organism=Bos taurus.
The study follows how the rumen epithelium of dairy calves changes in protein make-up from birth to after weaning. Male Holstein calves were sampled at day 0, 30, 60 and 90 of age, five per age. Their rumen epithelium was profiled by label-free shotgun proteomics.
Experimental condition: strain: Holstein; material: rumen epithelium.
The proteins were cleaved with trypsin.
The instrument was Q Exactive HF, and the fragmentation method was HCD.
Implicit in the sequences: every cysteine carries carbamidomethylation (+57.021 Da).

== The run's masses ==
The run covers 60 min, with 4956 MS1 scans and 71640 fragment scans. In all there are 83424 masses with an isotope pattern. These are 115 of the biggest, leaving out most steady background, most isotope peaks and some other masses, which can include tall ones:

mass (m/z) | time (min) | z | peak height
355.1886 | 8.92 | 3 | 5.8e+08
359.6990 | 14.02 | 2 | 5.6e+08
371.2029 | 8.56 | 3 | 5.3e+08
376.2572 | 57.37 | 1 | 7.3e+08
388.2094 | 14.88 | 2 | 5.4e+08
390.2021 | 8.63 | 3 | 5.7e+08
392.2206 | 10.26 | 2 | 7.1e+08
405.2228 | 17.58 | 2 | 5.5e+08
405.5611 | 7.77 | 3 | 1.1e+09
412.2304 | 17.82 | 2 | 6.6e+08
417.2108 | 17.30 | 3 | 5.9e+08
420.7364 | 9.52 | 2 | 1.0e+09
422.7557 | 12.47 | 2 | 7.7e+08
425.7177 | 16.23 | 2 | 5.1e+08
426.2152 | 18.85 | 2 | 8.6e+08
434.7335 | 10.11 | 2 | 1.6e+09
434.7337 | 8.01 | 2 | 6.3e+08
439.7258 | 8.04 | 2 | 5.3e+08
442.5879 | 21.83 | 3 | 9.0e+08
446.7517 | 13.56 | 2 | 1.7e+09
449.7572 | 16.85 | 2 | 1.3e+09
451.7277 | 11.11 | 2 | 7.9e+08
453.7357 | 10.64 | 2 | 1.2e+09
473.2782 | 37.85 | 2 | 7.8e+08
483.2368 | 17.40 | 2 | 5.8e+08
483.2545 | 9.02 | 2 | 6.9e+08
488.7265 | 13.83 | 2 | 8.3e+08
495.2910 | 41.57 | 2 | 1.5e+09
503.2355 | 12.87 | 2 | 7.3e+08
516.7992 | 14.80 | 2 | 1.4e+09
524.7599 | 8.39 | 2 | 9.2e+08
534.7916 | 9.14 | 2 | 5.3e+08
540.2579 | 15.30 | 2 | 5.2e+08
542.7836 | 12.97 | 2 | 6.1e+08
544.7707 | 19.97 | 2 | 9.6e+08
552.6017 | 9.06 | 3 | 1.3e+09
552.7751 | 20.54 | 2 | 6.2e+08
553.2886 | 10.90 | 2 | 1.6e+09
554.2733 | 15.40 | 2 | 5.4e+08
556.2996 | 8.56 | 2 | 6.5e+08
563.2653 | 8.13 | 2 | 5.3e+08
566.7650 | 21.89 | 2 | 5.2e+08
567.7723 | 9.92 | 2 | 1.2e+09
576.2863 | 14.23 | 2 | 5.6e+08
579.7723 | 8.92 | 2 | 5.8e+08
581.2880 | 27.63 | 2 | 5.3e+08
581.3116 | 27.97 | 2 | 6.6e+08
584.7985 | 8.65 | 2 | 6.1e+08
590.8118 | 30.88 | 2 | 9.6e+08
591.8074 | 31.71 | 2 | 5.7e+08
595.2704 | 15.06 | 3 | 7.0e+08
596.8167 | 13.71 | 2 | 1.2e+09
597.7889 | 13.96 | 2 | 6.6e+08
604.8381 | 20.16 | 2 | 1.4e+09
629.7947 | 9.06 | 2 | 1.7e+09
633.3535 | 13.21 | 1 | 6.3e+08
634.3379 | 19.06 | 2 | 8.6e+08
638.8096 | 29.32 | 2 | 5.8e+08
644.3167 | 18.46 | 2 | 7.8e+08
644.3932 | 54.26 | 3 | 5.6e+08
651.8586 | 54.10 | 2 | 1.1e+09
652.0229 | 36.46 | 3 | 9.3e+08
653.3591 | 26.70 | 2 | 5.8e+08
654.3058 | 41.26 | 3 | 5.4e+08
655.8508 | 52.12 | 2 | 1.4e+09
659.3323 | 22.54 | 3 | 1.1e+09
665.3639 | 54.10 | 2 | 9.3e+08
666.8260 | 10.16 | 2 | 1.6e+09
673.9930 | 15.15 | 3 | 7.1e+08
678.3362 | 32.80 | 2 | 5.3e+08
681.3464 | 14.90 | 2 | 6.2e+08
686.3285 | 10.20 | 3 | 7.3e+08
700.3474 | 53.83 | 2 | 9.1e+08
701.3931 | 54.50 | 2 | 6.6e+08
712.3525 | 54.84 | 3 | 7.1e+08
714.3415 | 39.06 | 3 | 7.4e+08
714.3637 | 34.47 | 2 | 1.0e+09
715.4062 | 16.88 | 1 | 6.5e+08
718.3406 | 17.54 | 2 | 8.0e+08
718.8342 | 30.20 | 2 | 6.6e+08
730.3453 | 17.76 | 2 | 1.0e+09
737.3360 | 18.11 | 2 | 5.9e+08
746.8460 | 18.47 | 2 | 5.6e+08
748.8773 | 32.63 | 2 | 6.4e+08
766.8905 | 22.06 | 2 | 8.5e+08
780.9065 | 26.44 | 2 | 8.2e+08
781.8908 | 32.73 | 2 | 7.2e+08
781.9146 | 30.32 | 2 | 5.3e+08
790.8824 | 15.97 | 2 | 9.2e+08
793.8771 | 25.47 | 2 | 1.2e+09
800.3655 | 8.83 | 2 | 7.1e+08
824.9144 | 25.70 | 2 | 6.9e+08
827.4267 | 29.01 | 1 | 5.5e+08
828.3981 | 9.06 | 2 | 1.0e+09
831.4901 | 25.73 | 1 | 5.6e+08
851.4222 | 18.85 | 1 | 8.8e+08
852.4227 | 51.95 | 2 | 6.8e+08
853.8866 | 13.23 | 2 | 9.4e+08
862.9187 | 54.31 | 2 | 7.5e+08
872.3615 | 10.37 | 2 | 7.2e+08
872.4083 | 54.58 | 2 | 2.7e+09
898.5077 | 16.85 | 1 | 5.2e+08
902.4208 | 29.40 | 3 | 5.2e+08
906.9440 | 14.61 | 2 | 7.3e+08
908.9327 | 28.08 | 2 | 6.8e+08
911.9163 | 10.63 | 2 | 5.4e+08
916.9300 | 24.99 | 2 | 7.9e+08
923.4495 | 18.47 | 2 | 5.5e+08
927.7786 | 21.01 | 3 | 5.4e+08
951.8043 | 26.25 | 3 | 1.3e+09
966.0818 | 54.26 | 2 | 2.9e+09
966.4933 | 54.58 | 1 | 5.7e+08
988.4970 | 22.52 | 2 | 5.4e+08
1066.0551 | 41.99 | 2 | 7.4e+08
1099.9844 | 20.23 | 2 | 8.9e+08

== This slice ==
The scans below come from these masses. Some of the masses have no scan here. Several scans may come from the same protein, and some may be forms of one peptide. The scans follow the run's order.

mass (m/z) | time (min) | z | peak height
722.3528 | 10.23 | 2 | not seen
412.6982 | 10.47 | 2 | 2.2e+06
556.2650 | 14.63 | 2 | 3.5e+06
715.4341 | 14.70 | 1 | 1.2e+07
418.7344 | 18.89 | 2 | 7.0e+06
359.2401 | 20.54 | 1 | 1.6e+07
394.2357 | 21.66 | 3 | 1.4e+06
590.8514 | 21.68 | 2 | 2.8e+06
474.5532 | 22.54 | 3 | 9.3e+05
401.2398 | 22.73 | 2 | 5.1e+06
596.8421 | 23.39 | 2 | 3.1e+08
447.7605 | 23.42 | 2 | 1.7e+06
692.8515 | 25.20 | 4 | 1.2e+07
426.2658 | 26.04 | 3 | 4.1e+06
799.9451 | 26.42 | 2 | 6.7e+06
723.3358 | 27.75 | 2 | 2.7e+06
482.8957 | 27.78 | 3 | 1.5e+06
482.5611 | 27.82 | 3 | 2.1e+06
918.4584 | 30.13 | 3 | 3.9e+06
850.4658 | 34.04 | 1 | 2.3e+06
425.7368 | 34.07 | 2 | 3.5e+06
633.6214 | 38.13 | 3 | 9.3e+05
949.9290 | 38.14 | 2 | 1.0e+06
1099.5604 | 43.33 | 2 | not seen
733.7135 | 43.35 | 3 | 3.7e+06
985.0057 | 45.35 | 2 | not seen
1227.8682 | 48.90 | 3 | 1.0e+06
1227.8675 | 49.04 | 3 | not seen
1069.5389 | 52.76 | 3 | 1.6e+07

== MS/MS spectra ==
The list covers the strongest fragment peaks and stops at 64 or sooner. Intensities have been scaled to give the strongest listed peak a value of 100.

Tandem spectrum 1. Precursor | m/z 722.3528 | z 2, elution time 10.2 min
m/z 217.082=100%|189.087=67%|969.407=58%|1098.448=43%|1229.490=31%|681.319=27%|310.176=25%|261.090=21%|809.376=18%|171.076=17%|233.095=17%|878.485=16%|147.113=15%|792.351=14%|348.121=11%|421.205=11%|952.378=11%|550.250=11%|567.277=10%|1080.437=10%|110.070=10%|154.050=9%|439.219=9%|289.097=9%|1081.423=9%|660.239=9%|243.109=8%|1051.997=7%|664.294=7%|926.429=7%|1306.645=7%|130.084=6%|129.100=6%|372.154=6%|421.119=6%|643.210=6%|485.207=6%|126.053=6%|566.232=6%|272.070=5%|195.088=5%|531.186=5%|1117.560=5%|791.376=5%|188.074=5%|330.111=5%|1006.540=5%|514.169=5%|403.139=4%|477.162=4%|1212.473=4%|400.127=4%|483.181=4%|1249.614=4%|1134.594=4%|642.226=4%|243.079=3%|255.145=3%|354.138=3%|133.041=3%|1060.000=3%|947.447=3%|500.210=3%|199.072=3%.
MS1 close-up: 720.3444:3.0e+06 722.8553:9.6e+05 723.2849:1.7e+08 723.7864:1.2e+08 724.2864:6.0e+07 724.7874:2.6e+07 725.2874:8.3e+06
Putative peptide: HGDQGAPGAVGPAGPR
Reliability: leaning
Protein: Collagen alpha-2(I) chain (COL1A2, P02465), if the peptide is right
Fragment ions:
110.070: H immonium
195.088: b2
255.145: y2-NH3
566.232: b6
878.485: y10
947.447: b11
1006.540: y12
1117.560: y13-NH3
1134.594: y13
1249.614: y14
1306.645: y15

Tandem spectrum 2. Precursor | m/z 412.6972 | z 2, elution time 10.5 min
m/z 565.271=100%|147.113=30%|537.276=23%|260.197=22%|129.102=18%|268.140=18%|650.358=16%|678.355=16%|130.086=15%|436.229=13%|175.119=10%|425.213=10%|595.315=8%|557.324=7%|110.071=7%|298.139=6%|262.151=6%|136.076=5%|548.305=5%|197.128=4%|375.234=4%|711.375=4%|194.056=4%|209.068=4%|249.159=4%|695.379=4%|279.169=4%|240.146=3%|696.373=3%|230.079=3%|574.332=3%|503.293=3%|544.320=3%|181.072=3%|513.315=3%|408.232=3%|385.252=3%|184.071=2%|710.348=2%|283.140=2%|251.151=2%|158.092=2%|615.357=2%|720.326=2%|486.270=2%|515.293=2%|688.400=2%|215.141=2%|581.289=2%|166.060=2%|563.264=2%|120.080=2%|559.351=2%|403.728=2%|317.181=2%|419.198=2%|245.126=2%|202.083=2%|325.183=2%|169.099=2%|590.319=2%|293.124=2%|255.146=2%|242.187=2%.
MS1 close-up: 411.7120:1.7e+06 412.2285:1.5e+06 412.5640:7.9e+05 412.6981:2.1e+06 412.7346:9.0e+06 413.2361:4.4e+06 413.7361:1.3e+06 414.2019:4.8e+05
Putative peptide: NDGIYSR
Reliability: fairly confident
Protein: Calcium-activated chloride channel regulator 1 (P54281)
Fragment ions:
136.076: Y immonium
158.092: y1-NH3
175.119: y1
202.083: a2
230.079: b2
245.126: y2-NH3
262.151: y2
425.213: y3
595.315: y5
710.348: y6

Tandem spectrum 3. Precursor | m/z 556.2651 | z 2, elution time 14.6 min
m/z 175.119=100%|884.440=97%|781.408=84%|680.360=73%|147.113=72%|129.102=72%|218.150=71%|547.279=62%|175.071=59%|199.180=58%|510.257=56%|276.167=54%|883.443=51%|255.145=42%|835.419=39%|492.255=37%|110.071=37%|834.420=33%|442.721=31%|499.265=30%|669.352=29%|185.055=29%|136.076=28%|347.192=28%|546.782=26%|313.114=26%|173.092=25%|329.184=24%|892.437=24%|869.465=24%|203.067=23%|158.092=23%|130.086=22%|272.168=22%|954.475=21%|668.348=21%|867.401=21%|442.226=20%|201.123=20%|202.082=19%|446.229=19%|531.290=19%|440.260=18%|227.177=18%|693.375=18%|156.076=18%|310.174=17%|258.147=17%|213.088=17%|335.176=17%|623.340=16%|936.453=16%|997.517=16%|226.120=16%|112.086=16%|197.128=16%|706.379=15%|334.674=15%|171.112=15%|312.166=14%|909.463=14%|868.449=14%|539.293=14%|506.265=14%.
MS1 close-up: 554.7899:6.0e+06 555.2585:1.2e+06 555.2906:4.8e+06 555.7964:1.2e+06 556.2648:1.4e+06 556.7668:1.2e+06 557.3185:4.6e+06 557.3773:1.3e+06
Putative peptide: DSQTGLYEAK
Reliability: confident
Protein: Calcium-activated chloride channel regulator 1 (P54281)
Fragment ions:
129.102: y1-H2O
130.086: y1-NH3
136.076: Y immonium
147.113: y1
175.071: a2
185.055: b2-H2O
201.123: y2-NH3
203.067: b2
218.150: y2
313.114: b3-H2O
329.184: y3-H2O
347.192: y3
446.229: y8-H2O 2+
510.257: y4
623.340: y5
680.360: y6
781.408: y7
892.437: y8-NH3
909.463: y8

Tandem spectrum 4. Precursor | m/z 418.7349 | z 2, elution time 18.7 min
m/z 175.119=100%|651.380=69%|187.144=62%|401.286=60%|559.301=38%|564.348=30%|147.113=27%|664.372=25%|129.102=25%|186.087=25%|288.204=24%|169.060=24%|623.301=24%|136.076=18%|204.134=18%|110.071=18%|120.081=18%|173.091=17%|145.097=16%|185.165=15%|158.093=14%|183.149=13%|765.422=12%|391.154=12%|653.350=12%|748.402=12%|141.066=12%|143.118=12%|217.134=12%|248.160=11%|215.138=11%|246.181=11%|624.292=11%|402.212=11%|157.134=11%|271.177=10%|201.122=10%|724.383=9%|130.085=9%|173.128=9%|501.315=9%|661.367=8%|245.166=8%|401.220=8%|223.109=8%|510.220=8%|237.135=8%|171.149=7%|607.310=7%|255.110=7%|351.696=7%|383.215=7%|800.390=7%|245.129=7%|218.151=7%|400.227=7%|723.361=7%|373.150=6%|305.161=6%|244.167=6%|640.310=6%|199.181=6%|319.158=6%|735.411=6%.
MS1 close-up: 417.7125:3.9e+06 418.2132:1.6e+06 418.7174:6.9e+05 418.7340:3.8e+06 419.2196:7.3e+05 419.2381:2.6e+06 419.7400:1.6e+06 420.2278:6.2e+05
Putative peptide: ANSYIIR
Reliability: confident
Protein: Calcium-activated chloride channel regulator 1 (P54281)
Fragment ions:
136.076: Y immonium
158.093: a2
169.060: b2-NH3
175.119: y1
186.087: b2
255.110: b3-H2O
271.177: y2-NH3
288.204: y2
383.215: y6 2+
401.286: y3
564.348: y4
651.380: y5
748.402: y6-NH3
765.422: y6

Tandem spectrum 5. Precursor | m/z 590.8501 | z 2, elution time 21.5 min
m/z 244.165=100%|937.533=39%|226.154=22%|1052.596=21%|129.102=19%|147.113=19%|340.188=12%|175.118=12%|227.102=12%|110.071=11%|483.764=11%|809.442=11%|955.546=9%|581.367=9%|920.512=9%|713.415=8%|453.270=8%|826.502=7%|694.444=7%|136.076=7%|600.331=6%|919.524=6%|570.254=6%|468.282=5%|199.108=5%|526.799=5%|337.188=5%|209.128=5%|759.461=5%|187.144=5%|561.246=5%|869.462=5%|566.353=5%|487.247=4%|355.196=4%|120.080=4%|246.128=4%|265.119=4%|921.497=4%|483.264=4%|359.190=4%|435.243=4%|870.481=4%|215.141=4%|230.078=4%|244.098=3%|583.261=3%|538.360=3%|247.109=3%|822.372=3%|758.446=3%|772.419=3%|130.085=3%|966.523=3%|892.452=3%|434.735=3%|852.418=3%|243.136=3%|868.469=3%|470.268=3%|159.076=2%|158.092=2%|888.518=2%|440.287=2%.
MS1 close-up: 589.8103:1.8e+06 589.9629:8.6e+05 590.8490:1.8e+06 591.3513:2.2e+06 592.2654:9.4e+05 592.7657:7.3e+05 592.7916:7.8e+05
Putative peptide: KPEILLQDPK
Reliability: confident
Protein: Calcium-activated chloride channel regulator 1 (P54281)
Fragment ions:
129.102: y1-H2O
130.085: y1-NH3
147.113: y1
199.108: internal-PE-CO
209.128: b2-NH3
226.154: b2
227.102: internal-PE
244.165: y2
337.188: b3-H2O
340.188: internal-PEI
355.196: b3
359.190: y3
440.287: a4
453.270: internal-PEIL
468.282: b4
487.247: y4
526.799: y9 2+
566.353: internal-PEILL
581.367: b5
600.331: y5
694.444: b6
713.415: y6
826.502: y7
919.524: b8-H2O
920.512: b8-NH3
937.533: b8
955.546: y8
1052.596: y9

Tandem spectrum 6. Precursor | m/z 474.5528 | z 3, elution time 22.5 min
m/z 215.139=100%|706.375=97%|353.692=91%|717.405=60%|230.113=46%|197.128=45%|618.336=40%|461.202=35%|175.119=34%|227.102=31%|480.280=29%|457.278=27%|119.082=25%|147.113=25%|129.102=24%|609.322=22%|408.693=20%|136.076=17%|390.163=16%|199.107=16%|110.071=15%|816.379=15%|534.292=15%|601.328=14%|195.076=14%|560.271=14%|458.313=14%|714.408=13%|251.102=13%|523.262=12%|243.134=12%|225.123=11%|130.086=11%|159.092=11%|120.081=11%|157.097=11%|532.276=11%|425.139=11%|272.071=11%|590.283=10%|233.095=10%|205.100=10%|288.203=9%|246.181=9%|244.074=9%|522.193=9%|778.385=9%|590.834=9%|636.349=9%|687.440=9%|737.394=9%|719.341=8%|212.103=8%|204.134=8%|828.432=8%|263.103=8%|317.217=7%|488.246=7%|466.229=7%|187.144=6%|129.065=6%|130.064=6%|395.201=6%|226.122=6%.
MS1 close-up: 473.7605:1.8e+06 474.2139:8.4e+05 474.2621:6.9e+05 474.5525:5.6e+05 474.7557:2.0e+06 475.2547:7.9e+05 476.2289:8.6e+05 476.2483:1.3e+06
Putative peptide: HGDDPYTLQYGR
Reliability: fairly confident
Protein: Calcium-activated chloride channel regulator 1 (P54281)
Fragment ions:
110.071: H immonium
136.076: Y immonium
175.119: y1
395.201: y3
425.139: b4
522.193: b5
523.262: y4
636.349: y5
737.394: y6

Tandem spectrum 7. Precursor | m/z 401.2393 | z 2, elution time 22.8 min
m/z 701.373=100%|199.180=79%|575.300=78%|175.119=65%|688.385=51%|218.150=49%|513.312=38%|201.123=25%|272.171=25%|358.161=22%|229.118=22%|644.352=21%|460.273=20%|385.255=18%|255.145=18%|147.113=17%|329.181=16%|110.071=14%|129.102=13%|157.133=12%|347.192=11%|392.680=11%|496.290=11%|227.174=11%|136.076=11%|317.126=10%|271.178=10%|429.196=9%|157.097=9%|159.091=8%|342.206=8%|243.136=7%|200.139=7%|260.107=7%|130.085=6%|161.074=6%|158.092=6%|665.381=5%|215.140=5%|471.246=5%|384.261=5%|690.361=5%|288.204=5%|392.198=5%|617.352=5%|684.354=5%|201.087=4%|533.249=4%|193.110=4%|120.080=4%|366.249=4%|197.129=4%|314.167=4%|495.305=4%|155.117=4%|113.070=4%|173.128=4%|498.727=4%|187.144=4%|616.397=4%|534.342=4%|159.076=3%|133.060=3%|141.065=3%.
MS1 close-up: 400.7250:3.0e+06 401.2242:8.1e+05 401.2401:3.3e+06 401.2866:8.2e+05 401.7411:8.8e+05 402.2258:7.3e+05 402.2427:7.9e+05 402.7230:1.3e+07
Putative peptide: IIDLEAK
Reliability: confident
Protein: Calcium-activated chloride channel regulator 1 (P54281)
Fragment ions:
129.102: y1-H2O
130.085: y1-NH3
147.113: y1
199.180: a2
200.139: y2-H2O
201.123: y2-NH3
218.150: y2
227.174: b2
314.167: internal-LEA
329.181: y3-H2O
342.206: b3
347.192: y3
358.161: internal-DLE
429.196: internal-DLEA
460.273: y4
471.246: internal-IDLE
575.300: y5
688.385: y6

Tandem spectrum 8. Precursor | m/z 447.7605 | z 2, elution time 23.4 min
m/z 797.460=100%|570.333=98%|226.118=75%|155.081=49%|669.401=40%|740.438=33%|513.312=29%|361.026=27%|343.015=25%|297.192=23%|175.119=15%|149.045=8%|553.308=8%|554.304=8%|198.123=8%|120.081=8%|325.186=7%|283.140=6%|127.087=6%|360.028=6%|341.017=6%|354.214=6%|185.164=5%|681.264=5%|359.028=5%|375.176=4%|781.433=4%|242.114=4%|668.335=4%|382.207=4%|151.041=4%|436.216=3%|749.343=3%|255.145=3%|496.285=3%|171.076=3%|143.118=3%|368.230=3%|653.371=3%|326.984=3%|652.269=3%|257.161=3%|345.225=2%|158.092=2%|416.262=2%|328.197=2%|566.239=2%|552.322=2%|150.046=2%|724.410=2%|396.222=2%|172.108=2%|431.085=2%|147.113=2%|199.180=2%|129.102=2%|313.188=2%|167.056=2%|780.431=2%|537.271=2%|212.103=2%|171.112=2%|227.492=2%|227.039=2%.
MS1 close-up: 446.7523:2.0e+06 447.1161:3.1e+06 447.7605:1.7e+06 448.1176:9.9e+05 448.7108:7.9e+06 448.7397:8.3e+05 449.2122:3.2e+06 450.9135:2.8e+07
Putative peptide: PGAVGPAGIR
Reliability: confident
Protein: Collagen alpha-2(I) chain (COL1A2, P02465)
Fragment ions:
127.087: a2
143.118: internal-AV-CO
155.081: b2
158.092: y1-NH3
171.112: internal-AV
175.119: y1
198.123: a3
226.118: b3
257.161: y5 2+
283.140: internal-GPAG
297.192: a4
325.186: b4
328.197: y3-NH3
345.225: y3
354.214: a5
382.207: b5
416.262: y4
496.285: y5-NH3
513.312: y5
553.308: y6-NH3
570.333: y6
669.401: y7
740.438: y8
780.431: y9-NH3
797.460: y9

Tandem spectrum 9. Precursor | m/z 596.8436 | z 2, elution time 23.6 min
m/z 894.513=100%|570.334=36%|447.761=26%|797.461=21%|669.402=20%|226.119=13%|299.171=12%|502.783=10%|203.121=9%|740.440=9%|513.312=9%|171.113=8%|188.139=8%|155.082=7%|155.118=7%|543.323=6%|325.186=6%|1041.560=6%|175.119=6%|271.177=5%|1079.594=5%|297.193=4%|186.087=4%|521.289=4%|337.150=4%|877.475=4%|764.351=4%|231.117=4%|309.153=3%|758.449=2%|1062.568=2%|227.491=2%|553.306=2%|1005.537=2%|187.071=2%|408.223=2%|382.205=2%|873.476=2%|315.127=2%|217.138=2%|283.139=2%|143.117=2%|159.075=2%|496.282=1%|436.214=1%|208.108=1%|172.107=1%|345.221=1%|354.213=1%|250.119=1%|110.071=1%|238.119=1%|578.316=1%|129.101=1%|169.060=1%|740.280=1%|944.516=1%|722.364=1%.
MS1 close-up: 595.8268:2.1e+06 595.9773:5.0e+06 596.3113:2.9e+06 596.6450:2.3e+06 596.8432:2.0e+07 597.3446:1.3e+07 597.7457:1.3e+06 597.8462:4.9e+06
Compared with scan 8, this peptide measures about 298.17 Da heavier. Shared peaks include that scan's y1, y3, y5, y6, y7, y8 and y9.
Putative peptide: IGQPGAVGPAGIR
Reliability: confident
Protein: Collagen alpha-2(I) chain (COL1A2, P02465)
Fragment ions:
143.117: a2
155.082: internal-PG
171.113: b2
175.119: y1
186.087: internal-GQ
226.119: internal-QP
271.177: a3
283.139: internal-GQP
299.171: b3
325.186: internal-PGAV
345.221: y3
382.205: internal-PGAVG
436.214: b5-NH3
447.761: y10 2+
496.282: y5-NH3
513.312: y5
553.306: y6-NH3
570.334: y6
669.402: y7
740.440: y8
797.461: y9
894.513: y10
1005.537: y11-NH3
1062.568: y12-NH3
1079.594: y12

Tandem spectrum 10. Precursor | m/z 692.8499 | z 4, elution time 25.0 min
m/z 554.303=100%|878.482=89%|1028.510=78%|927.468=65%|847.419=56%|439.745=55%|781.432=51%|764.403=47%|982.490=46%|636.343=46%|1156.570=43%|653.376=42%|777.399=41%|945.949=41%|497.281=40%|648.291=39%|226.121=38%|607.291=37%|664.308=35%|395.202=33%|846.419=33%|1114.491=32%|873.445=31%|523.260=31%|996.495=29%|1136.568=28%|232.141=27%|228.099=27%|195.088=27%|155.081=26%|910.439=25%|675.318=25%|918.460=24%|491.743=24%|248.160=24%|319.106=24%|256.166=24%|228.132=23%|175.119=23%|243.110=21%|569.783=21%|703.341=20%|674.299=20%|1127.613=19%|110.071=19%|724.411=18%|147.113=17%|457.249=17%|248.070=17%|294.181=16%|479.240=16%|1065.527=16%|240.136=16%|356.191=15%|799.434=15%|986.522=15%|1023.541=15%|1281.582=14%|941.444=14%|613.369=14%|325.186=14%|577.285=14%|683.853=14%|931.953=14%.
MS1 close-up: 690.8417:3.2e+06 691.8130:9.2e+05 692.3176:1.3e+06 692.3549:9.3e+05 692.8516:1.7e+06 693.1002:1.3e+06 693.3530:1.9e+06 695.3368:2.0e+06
Putative peptide: GHNGLQGLP[Oxidation]GLAGHHGDQGAPGAVGPAGPR
Reliability: tentative
Protein: Collagen alpha-2(I) chain (COL1A2, P02465), if the peptide is right
Fragment ions:
110.071: H immonium
155.081: internal-PG
175.119: y1
195.088: b2
226.121: internal-GAP
325.186: internal-PGAV
356.191: internal-GLQG
439.745: y10 2+
479.240: b5
497.281: y5
554.303: y6
607.291: b6
636.343: y7-NH3
653.376: y7
664.308: b7
724.411: y8
764.403: y9-NH3
777.399: b8
781.432: y9
846.419: y19-NH3 2+
878.482: y10
910.439: b19 2+
945.949: b20 2+
996.495: y22 2+
1136.568: b25 2+

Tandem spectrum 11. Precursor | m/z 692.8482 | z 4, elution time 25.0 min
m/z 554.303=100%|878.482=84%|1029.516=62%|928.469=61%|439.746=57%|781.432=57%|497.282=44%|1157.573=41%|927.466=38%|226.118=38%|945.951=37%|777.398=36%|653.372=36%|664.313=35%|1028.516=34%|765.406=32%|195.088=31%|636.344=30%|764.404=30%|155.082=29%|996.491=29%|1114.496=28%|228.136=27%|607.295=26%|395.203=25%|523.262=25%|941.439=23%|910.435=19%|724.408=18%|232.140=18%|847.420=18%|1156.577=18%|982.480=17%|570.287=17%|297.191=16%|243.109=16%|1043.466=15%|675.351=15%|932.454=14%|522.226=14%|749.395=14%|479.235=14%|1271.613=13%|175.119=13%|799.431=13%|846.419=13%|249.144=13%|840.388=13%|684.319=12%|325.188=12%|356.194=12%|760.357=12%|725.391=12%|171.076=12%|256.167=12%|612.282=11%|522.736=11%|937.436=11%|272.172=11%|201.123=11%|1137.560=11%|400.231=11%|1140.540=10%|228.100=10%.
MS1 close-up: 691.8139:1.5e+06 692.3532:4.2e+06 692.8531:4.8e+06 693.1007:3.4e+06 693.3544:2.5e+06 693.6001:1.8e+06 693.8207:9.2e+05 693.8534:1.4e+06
Putative peptide: GHNGLQGLP[Oxidation]GLAGHHGDQGAPGAVGPAGPR
Reliability: leaning
Protein: Collagen alpha-2(I) chain (COL1A2, P02465), if the peptide is right
Fragment ions:
155.082: internal-PG
171.076: internal-P[Oxidation]G
175.119: y1
195.088: b2
226.118: internal-GAP
228.136: internal-GAV
249.144: y5 2+
272.172: y2
325.188: internal-PGAV
356.194: internal-GLQG
400.231: y4
439.746: y10 2+
479.235: b5
497.282: y5
554.303: y6
607.295: b6
636.344: y7-NH3
653.372: y7
664.313: b7
724.408: y8
764.404: y9-NH3
777.398: b8
781.432: y9
878.482: y10
910.435: b19 2+
937.436: b20-NH3 2+
945.951: b20 2+
996.491: y22 2+

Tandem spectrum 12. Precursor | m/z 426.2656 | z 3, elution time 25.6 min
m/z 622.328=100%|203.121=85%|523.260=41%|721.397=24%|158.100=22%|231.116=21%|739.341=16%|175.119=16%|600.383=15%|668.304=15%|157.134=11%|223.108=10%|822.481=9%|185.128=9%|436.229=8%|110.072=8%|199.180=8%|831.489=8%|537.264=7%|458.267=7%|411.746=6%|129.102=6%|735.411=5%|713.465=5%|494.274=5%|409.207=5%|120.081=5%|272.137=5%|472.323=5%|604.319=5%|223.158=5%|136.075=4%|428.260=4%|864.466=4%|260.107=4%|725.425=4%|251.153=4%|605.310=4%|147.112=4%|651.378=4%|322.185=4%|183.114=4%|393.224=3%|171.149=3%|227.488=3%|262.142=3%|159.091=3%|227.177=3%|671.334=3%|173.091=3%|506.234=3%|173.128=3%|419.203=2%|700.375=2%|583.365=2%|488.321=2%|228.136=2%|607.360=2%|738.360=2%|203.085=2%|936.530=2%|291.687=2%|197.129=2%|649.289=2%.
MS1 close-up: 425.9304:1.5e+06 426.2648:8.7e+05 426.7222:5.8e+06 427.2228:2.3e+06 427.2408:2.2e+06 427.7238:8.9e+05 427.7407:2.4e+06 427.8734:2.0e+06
Putative peptide: IILNPPRPEVK selected as M+1
Reliability: tentative
Protein: Calcium-activated chloride channel regulator 1 (P54281), if the peptide is right
Fragment ions:
129.102: y1-H2O
147.112: y1
199.180: a2
227.177: b2
411.746: y7 2+
725.425: y6
822.481: y7
936.530: y8

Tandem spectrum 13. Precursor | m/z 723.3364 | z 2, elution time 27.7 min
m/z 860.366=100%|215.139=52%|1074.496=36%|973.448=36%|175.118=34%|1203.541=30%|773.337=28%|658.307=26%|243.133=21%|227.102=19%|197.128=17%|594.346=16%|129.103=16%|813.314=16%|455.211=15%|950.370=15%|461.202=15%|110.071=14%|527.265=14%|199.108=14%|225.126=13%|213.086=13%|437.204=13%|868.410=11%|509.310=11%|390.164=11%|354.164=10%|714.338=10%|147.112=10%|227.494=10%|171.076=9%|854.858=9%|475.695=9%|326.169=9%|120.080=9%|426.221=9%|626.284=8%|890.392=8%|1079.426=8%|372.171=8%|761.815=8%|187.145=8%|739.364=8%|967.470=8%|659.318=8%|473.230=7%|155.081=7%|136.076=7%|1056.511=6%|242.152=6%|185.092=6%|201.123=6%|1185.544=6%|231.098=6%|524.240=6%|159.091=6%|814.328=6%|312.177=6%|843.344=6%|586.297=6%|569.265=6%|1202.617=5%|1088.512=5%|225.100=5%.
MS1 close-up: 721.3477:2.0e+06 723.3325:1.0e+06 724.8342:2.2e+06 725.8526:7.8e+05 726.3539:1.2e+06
Putative peptide: ELETLSDMTGGHR
Reliability: confident
Protein: Calcium-activated chloride channel regulator 1 (P54281)
Fragment ions:
110.071: H immonium
175.118: y1
201.123: internal-LS
213.086: internal-ET-H2O
215.139: a2
225.126: b2-H2O
231.098: internal-ET
243.133: b2
312.177: y2
354.164: b3-H2O
372.171: b3
426.221: y4
455.211: b4-H2O
527.265: y5
658.307: y6
714.338: parent-H2O 2+
773.337: y7
843.344: y8-NH3
860.366: y8
973.448: y9
1074.496: y10
1203.541: y11

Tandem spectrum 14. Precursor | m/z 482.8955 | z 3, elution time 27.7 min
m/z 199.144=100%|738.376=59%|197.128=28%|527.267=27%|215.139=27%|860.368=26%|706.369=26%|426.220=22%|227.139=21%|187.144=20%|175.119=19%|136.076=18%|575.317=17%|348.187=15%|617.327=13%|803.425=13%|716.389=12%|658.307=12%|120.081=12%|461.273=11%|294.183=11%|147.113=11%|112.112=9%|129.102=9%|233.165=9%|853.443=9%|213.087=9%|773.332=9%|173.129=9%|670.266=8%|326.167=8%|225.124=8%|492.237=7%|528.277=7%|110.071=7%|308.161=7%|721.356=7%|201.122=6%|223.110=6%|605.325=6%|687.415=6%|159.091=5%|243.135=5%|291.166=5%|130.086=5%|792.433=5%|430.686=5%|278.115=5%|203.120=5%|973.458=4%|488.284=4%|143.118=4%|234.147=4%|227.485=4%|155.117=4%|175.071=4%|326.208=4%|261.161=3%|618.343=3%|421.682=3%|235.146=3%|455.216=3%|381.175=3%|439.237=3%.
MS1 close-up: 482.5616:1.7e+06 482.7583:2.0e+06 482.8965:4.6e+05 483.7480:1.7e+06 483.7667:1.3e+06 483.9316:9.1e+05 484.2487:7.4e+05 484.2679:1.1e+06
Putative peptide: ELETLSDMTGGHR selected as M+1
Reliability: confident
Protein: Calcium-activated chloride channel regulator 1 (P54281)
Fragment ions:
110.071: H immonium
175.119: y1
215.139: a2
225.124: b2-H2O
243.135: b2
421.682: y8-H2O 2+
426.220: y4
430.686: y8 2+
455.216: b4-H2O
527.267: y5
658.307: y6
773.332: y7
860.368: y8
973.458: y9

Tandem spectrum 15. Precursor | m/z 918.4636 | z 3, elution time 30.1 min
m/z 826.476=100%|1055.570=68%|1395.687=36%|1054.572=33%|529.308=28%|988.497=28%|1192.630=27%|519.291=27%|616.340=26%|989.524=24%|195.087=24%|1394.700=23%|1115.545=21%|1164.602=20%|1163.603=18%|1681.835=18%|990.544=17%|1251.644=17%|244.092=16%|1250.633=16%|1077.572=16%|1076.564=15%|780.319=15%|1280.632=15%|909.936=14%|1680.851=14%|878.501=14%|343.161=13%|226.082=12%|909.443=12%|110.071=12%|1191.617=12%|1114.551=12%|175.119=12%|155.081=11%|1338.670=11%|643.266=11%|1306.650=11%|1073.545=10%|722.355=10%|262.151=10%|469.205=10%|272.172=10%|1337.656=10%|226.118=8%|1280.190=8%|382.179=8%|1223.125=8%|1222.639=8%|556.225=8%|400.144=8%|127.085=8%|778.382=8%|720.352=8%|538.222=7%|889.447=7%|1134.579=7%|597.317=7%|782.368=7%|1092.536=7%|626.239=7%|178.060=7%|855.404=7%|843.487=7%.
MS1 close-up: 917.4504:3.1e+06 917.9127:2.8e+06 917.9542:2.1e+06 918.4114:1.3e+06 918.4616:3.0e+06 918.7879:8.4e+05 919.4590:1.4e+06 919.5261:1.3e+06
Putative peptide: GHN[Deamidated]GLQGLPGLAGHHGDQGAPGAVGPAGPR
Reliability: tentative
Alternatives: GHNGLQGLPGLAGHHGDQGAPGAVGPAGPR selected as M+1 - doubtful; GHNGLQ[Deamidated]GLPGLAGHHGDQGAPGAVGPAGPR - doubtful
Protein: Collagen alpha-2(I) chain (COL1A2, P02465), if the peptide is right
Fragment ions (best match):
110.071: H immonium
175.119: y1
195.087: b2
272.172: y2
722.355: y16 2+
778.382: b8
782.368: y17-NH3 2+
988.497: y22 2+
989.524: y12-NH3
1073.545: y24 2+
1222.639: y27 2+
1306.650: y15

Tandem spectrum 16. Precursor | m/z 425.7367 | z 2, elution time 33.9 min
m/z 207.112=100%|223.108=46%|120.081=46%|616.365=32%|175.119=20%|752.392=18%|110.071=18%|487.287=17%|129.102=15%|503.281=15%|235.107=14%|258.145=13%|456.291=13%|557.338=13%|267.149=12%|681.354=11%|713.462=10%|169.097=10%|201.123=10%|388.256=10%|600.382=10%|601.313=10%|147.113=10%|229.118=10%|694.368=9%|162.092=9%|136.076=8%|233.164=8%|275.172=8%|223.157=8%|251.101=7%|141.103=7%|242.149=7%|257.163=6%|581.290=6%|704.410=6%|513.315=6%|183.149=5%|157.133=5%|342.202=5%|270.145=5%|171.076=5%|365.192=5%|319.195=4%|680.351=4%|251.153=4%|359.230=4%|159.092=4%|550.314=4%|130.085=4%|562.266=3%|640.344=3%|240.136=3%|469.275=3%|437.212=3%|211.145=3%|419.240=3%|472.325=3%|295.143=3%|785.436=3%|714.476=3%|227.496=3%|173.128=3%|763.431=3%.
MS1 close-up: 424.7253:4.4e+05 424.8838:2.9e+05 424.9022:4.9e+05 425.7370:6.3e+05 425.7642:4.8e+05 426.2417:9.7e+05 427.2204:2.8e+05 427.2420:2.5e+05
Putative peptide: SFLDLQK
Reliability: confident
Protein: Calcium-activated chloride channel regulator 1 (P54281)
Fragment ions:
120.081: F immonium
129.102: y1-H2O
130.085: y1-NH3
147.113: y1
207.112: a2
235.107: b2
258.145: y2-NH3
275.172: y2
342.202: internal-LDL
388.256: y3
503.281: y4
616.365: y5
763.431: y6

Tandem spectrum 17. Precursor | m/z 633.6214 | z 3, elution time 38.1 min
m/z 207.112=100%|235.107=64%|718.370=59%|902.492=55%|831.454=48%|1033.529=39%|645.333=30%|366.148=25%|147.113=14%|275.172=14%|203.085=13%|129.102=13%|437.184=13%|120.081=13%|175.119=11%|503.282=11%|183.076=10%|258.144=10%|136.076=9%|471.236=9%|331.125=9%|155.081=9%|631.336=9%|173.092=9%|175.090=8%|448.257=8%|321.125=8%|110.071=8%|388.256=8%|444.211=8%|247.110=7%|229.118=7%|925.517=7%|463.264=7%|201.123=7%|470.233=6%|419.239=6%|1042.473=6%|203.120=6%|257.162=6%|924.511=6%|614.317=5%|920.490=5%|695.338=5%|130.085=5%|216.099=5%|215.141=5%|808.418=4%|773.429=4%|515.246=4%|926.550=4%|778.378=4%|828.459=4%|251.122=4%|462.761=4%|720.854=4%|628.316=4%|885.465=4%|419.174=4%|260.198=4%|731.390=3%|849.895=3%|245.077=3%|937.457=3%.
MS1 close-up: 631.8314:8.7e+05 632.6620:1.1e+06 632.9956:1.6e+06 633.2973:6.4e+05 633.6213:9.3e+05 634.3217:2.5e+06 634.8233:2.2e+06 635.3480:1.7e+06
Putative peptide: EAGSDENFEFKPEPFR
Reliability: fairly confident
Protein: Calcium-activated chloride channel regulator 1 (P54281)
Fragment ions:
120.081: F immonium
173.092: a2
175.119: y1
183.076: b2-H2O
419.239: y3
645.333: y5
773.429: y6
849.895: y14 2+
902.492: y7-H2O
920.490: y7

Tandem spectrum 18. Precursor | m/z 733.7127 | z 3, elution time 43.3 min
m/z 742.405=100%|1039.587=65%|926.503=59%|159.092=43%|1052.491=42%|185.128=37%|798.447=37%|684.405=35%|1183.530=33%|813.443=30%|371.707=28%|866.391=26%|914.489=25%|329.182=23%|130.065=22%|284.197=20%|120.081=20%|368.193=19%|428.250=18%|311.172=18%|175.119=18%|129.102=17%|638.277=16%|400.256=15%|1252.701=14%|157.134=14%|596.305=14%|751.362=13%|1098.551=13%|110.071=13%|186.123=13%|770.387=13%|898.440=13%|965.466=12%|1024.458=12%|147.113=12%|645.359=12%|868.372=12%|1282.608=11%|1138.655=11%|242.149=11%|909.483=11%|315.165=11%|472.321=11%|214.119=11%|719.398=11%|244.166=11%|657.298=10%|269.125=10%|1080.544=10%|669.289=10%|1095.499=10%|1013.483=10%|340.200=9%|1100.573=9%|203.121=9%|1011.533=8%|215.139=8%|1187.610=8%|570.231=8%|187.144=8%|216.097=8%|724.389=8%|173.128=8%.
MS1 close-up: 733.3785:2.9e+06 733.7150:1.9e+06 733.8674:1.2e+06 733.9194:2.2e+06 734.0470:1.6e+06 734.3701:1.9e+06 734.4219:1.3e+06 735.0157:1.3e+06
Putative peptide: FKEDHIQLSWTAPGNVLDK selected as M+1
Reliability: confident
Protein: a variant or close relative of Calcium-activated chloride channel regulator 1 (P54281)
Fragment ions:
110.071: H immonium
120.081: F immonium
129.102: y1-H2O
147.113: y1
159.092: W immonium
269.125: internal-PGN
311.172: internal-QLS-H2O
329.182: internal-QLS
368.193: internal-PGNV
371.707: y7 2+
596.305: internal-PGNVLD
645.359: y6
657.298: b5
724.389: y7-H2O
742.405: y7
770.387: b6
813.443: y8
898.440: b7
914.489: y9
1011.533: b8
1080.544: b9-H2O
1098.551: b9
1100.573: y10
1187.610: y11

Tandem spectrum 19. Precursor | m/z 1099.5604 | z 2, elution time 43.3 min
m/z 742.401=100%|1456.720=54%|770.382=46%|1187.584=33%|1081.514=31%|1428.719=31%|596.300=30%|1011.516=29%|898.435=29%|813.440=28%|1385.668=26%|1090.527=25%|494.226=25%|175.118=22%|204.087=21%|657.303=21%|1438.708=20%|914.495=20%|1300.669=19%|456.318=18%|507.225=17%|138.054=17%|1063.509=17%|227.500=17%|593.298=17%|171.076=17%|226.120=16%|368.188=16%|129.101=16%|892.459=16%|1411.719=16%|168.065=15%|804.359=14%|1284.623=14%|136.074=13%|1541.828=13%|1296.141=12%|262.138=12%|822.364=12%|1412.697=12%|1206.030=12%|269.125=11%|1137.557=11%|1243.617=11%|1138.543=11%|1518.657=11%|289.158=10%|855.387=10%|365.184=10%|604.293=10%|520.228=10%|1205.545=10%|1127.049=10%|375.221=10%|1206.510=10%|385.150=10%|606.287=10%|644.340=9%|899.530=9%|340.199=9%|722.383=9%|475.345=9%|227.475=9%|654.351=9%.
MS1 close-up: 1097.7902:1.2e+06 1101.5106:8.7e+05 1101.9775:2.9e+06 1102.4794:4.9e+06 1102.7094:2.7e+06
Putative peptide: FKEDHIQLSWTAPGNVLDK
Reliability: confident
Protein: a variant or close relative of Calcium-activated chloride channel regulator 1 (P54281)
Fragment ions:
129.101: y1-H2O
262.138: y2
368.188: internal-PGNV
375.221: y3
520.228: b4
596.300: internal-PGNVLD
657.303: b5
742.401: y7
770.382: b6
813.440: y8
898.435: b7
914.495: y9
1011.516: b8
1081.514: b9-NH3
1187.584: y11
1284.623: b10
1300.669: y12
1385.668: b11
1411.719: y13-NH3
1428.719: y13
1438.708: b12-H2O
1456.720: b12
1541.828: y14

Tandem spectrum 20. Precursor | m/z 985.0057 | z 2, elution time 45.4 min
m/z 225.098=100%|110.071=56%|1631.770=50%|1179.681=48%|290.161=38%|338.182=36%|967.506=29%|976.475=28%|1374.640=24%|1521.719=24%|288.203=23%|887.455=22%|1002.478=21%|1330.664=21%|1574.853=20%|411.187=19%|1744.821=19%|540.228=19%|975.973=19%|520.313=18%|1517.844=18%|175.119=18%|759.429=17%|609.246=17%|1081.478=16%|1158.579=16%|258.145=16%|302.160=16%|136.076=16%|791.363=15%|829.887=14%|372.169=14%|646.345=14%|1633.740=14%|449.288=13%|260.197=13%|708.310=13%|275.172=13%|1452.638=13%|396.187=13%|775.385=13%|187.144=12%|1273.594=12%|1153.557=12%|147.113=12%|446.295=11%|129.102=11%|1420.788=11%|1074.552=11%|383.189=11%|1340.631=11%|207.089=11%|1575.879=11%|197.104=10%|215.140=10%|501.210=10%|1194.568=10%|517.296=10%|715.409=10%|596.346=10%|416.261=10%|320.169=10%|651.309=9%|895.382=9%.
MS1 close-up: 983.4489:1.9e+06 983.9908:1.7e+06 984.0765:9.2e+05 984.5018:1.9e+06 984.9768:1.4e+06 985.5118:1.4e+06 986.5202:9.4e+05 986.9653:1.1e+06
Putative peptide: QESYDQAEVIVANPYLK selected as M+2
Reliability: doubtful
Alternatives: EDLRLPEGDLGKEIEQK - doubtful
Protein: Calcium-activated chloride channel regulator 1 (P54281), if the peptide is right
Fragment ions (best match):
129.102: y1-H2O
136.076: Y immonium
147.113: y1
260.197: y2
520.313: y4

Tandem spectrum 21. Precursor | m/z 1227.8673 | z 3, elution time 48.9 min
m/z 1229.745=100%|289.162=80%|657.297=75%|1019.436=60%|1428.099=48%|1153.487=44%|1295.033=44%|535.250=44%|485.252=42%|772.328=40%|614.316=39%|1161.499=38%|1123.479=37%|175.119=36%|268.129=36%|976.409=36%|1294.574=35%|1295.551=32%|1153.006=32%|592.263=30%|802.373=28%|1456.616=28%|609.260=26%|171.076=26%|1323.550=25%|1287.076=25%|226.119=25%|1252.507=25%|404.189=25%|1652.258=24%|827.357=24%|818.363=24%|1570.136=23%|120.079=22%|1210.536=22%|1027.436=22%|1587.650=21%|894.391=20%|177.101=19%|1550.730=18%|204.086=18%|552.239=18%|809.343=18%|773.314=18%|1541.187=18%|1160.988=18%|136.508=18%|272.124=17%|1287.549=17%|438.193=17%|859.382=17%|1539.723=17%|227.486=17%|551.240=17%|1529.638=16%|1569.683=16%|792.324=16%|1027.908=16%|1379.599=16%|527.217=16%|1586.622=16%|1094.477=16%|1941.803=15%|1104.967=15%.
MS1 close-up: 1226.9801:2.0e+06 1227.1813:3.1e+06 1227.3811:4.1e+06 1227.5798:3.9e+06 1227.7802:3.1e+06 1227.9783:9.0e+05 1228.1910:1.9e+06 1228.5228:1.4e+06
Putative peptide: GSQGSQGPAGPP[Oxidation]GPP[Oxidation]GP[Oxidation]P[Oxidation]GPP[Oxidation]GPSGGGYEFGFDGDFYR
Reliability: doubtful
Alternatives: GSQGSQGPAGPP[Oxidation]GPP[Oxidation]GPP[Oxidation]GP[Oxidation]P[Oxidation]GPSGGGYEFGFDGDFYR - doubtful; GSQGSQGPAGPP[Oxidation]GPP[Oxidation]GPP[Oxidation]GPP[Oxidation]GP[Oxidation]SGGGYEFGFDGDFYR - doubtful
Protein: Collagen alpha-2(I) chain (COL1A2, P02465), if the peptide is right
Fragment ions (best match):
120.079: F immonium
175.119: y1
226.119: internal-GPA
268.129: internal-GPP[Oxidation]
485.252: y3
527.217: b6-H2O
535.250: internal-PP[Oxidation]GPP[Oxidation]G
551.240: internal-P[Oxidation]GPP[Oxidation]GP[Oxidation]
657.297: y5
772.328: y6
809.343: b10-H2O
827.357: b10
976.409: y8
1019.436: y19 2+
1094.477: b13
1123.479: y9
1160.988: y22 2+
1161.499: y22 2+ M+1
1252.507: y10
1287.549: b15-NH3
1294.574: y25 2+
1379.599: y27 2+
1428.099: y28 2+
1456.616: y29 2+
1529.638: y13
1569.683: b18-H2O

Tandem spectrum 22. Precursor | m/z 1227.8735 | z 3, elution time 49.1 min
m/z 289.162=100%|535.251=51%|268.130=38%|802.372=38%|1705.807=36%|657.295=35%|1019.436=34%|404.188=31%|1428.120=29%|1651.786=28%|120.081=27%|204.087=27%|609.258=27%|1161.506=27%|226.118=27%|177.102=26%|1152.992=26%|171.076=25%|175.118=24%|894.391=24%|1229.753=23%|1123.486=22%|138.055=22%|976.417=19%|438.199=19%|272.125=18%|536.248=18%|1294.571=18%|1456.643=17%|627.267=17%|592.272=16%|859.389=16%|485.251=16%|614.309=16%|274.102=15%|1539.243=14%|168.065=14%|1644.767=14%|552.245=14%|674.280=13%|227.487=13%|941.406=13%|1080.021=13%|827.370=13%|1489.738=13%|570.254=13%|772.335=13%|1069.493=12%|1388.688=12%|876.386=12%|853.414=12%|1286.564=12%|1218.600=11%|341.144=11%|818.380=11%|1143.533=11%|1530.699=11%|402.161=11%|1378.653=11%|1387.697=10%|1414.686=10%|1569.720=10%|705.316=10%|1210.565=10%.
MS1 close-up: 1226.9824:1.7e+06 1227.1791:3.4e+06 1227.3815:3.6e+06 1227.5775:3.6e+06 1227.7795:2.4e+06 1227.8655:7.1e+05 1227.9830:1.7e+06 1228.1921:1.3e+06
Putative peptide: GSQGSQGPAGP[Oxidation]P[Oxidation]GPP[Oxidation]GP[Oxidation]PGPP[Oxidation]GPSGGGYEFGFDGDFYR
Reliability: doubtful
Alternatives: GSQGSQGPAGP[Oxidation]P[Oxidation]GP[Oxidation]PGPP[Oxidation]GPP[Oxidation]GPSGGGYEFGFDGDFYR - doubtful
Protein: Collagen alpha-2(I) chain (COL1A2, P02465), if the peptide is right
Fragment ions (best match):
120.081: F immonium
175.118: y1
226.118: internal-GPA
268.130: internal-P[Oxidation]GP
341.144: internal-GP[Oxidation]P[Oxidation]G
438.199: internal-P[Oxidation]GPP[Oxidation]G
485.251: y3
535.251: internal-PP[Oxidation]GP[Oxidation]PG
657.295: y5
772.335: y6
827.370: b10
976.417: y8
1019.436: y19 2+
1123.486: y9
1152.992: y22 2+
1286.564: y25 2+
1428.120: y28 2+
1456.643: y29 2+
1569.720: b18-H2O

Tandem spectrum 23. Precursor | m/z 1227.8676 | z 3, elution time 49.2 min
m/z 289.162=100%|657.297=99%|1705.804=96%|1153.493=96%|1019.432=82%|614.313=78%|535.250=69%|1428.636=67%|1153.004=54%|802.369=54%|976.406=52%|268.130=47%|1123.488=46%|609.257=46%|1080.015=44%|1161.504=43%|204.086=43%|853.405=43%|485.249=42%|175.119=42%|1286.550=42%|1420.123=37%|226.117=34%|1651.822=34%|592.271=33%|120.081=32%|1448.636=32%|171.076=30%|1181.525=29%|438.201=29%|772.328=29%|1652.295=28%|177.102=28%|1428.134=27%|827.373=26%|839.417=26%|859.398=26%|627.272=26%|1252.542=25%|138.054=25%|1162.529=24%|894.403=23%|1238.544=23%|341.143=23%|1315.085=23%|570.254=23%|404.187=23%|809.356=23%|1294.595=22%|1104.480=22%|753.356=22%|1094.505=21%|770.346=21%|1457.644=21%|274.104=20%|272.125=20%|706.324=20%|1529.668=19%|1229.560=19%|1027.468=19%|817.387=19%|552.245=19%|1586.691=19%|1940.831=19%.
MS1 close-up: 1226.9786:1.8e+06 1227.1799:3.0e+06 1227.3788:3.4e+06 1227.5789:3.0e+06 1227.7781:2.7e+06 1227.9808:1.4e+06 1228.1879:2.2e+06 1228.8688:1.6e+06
Putative peptide: GSQGSQGPAGPP[Oxidation]GP[Oxidation]P[Oxidation]GPP[Oxidation]GPP[Oxidation]GPSGGGYEFGFDGDFYR
Reliability: doubtful
Alternatives: GSQGSQGPAGP[Oxidation]P[Oxidation]GPP[Oxidation]GPP[Oxidation]GPP[Oxidation]GPSGGGYEFGFDGDFYR - doubtful
Protein: Collagen alpha-2(I) chain (COL1A2, P02465), if the peptide is right
Fragment ions (best match):
120.081: F immonium
175.119: y1
268.130: internal-GPP[Oxidation]
438.201: internal-P[Oxidation]GPP[Oxidation]G
485.249: y3
657.297: y5
770.346: b9
772.328: y6
809.356: b10-H2O
827.373: b10
976.406: y8
1019.432: y19 2+
1094.505: b13
1104.480: y21 2+
1123.488: y9
1153.004: y22 2+
1181.525: y23 2+
1252.542: y10
1428.134: y28 2+
1428.636: y28 2+ M+1
1457.644: b17-NH3
1529.668: y13
1586.691: y14
1940.831: y18

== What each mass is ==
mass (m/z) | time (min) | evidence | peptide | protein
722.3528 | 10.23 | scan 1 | HGDQGAPGAVGPAGPR (uncertain) | COL1A2, if the peptide is right
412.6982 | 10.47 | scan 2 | NDGIYSR | Calcium-activated chloride channel regulator 1 (P54281)
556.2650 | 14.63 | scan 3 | DSQTGLYEAK | Calcium-activated chloride channel regulator 1 (P54281)
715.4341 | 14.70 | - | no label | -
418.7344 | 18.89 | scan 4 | ANSYIIR | Calcium-activated chloride channel regulator 1 (P54281)
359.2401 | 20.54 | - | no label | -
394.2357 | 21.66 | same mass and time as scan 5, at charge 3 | KPEILLQDPK | Calcium-activated chloride channel regulator 1 (P54281)
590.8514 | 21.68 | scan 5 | KPEILLQDPK | Calcium-activated chloride channel regulator 1 (P54281)
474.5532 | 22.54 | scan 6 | HGDDPYTLQYGR | Calcium-activated chloride channel regulator 1 (P54281)
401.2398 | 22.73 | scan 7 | IIDLEAK | Calcium-activated chloride channel regulator 1 (P54281)
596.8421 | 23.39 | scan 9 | IGQPGAVGPAGIR | COL1A2
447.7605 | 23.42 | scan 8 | PGAVGPAGIR | COL1A2
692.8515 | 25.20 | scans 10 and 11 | GHNGLQGLP[Oxidation]GLAGHHGDQGAPGAVGPAGPR (uncertain) | COL1A2, if the peptide is right
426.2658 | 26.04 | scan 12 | IILNPPRPEVK selected as M+1 (uncertain) | Calcium-activated chloride channel regulator 1 (P54281), if the peptide is right
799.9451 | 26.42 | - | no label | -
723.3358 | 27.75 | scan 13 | ELETLSDMTGGHR | Calcium-activated chloride channel regulator 1 (P54281)
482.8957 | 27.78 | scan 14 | ELETLSDMTGGHR selected as M+1 | Calcium-activated chloride channel regulator 1 (P54281)
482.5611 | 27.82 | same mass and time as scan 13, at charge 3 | ELETLSDMTGGHR | Calcium-activated chloride channel regulator 1 (P54281)
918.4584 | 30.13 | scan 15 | GHN[Deamidated]GLQGLPGLAGHHGDQGAPGAVGPAGPR (uncertain) | COL1A2, if the peptide is right
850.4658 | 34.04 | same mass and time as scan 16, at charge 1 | SFLDLQK | Calcium-activated chloride channel regulator 1 (P54281)
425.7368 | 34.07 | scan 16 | SFLDLQK | Calcium-activated chloride channel regulator 1 (P54281)
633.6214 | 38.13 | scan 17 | EAGSDENFEFKPEPFR | Calcium-activated chloride channel regulator 1 (P54281)
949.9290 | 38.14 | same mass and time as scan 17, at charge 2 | EAGSDENFEFKPEPFR | Calcium-activated chloride channel regulator 1 (P54281)
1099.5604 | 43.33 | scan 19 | FKEDHIQLSWTAPGNVLDK | a variant or close relative of Calcium-activated chloride channel regulator 1 (P54281)
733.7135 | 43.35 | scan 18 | FKEDHIQLSWTAPGNVLDK selected as M+1 | a variant or close relative of Calcium-activated chloride channel regulator 1 (P54281)
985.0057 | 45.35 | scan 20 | QESYDQAEVIVANPYLK selected as M+2 (only a guess) | Calcium-activated chloride channel regulator 1 (P54281), if the peptide is right
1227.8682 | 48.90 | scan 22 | GSQGSQGPAGP[Oxidation]P[Oxidation]GPP[Oxidation]GP[Oxidation]PGPP[Oxidation]GPSGGGYEFGFDGDFYR (only a guess) | COL1A2, if the peptide is right
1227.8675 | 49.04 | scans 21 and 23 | GSQGSQGPAGPP[Oxidation]GP[Oxidation]P[Oxidation]GPP[Oxidation]GPP[Oxidation]GPSGGGYEFGFDGDFYR (only a guess) | COL1A2, if the peptide is right
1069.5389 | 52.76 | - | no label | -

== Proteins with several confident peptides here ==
- Scans 2, 3, 4, 5, 6, 7, 13, 14, 16, 17, 18 and 19: 10 peptides of Calcium-activated chloride channel regulator 1 (P54281) or of its close relatives. Scans 12 and 20 may belong here too.
- Scans 8 and 9: 2 peptides of Collagen alpha-2(I) chain (COL1A2, P02465). These scans cover residues 1066-1078 of its 1364 residues. Scans 1, 10, 11, 15, 21, 22 and 23 may belong here too.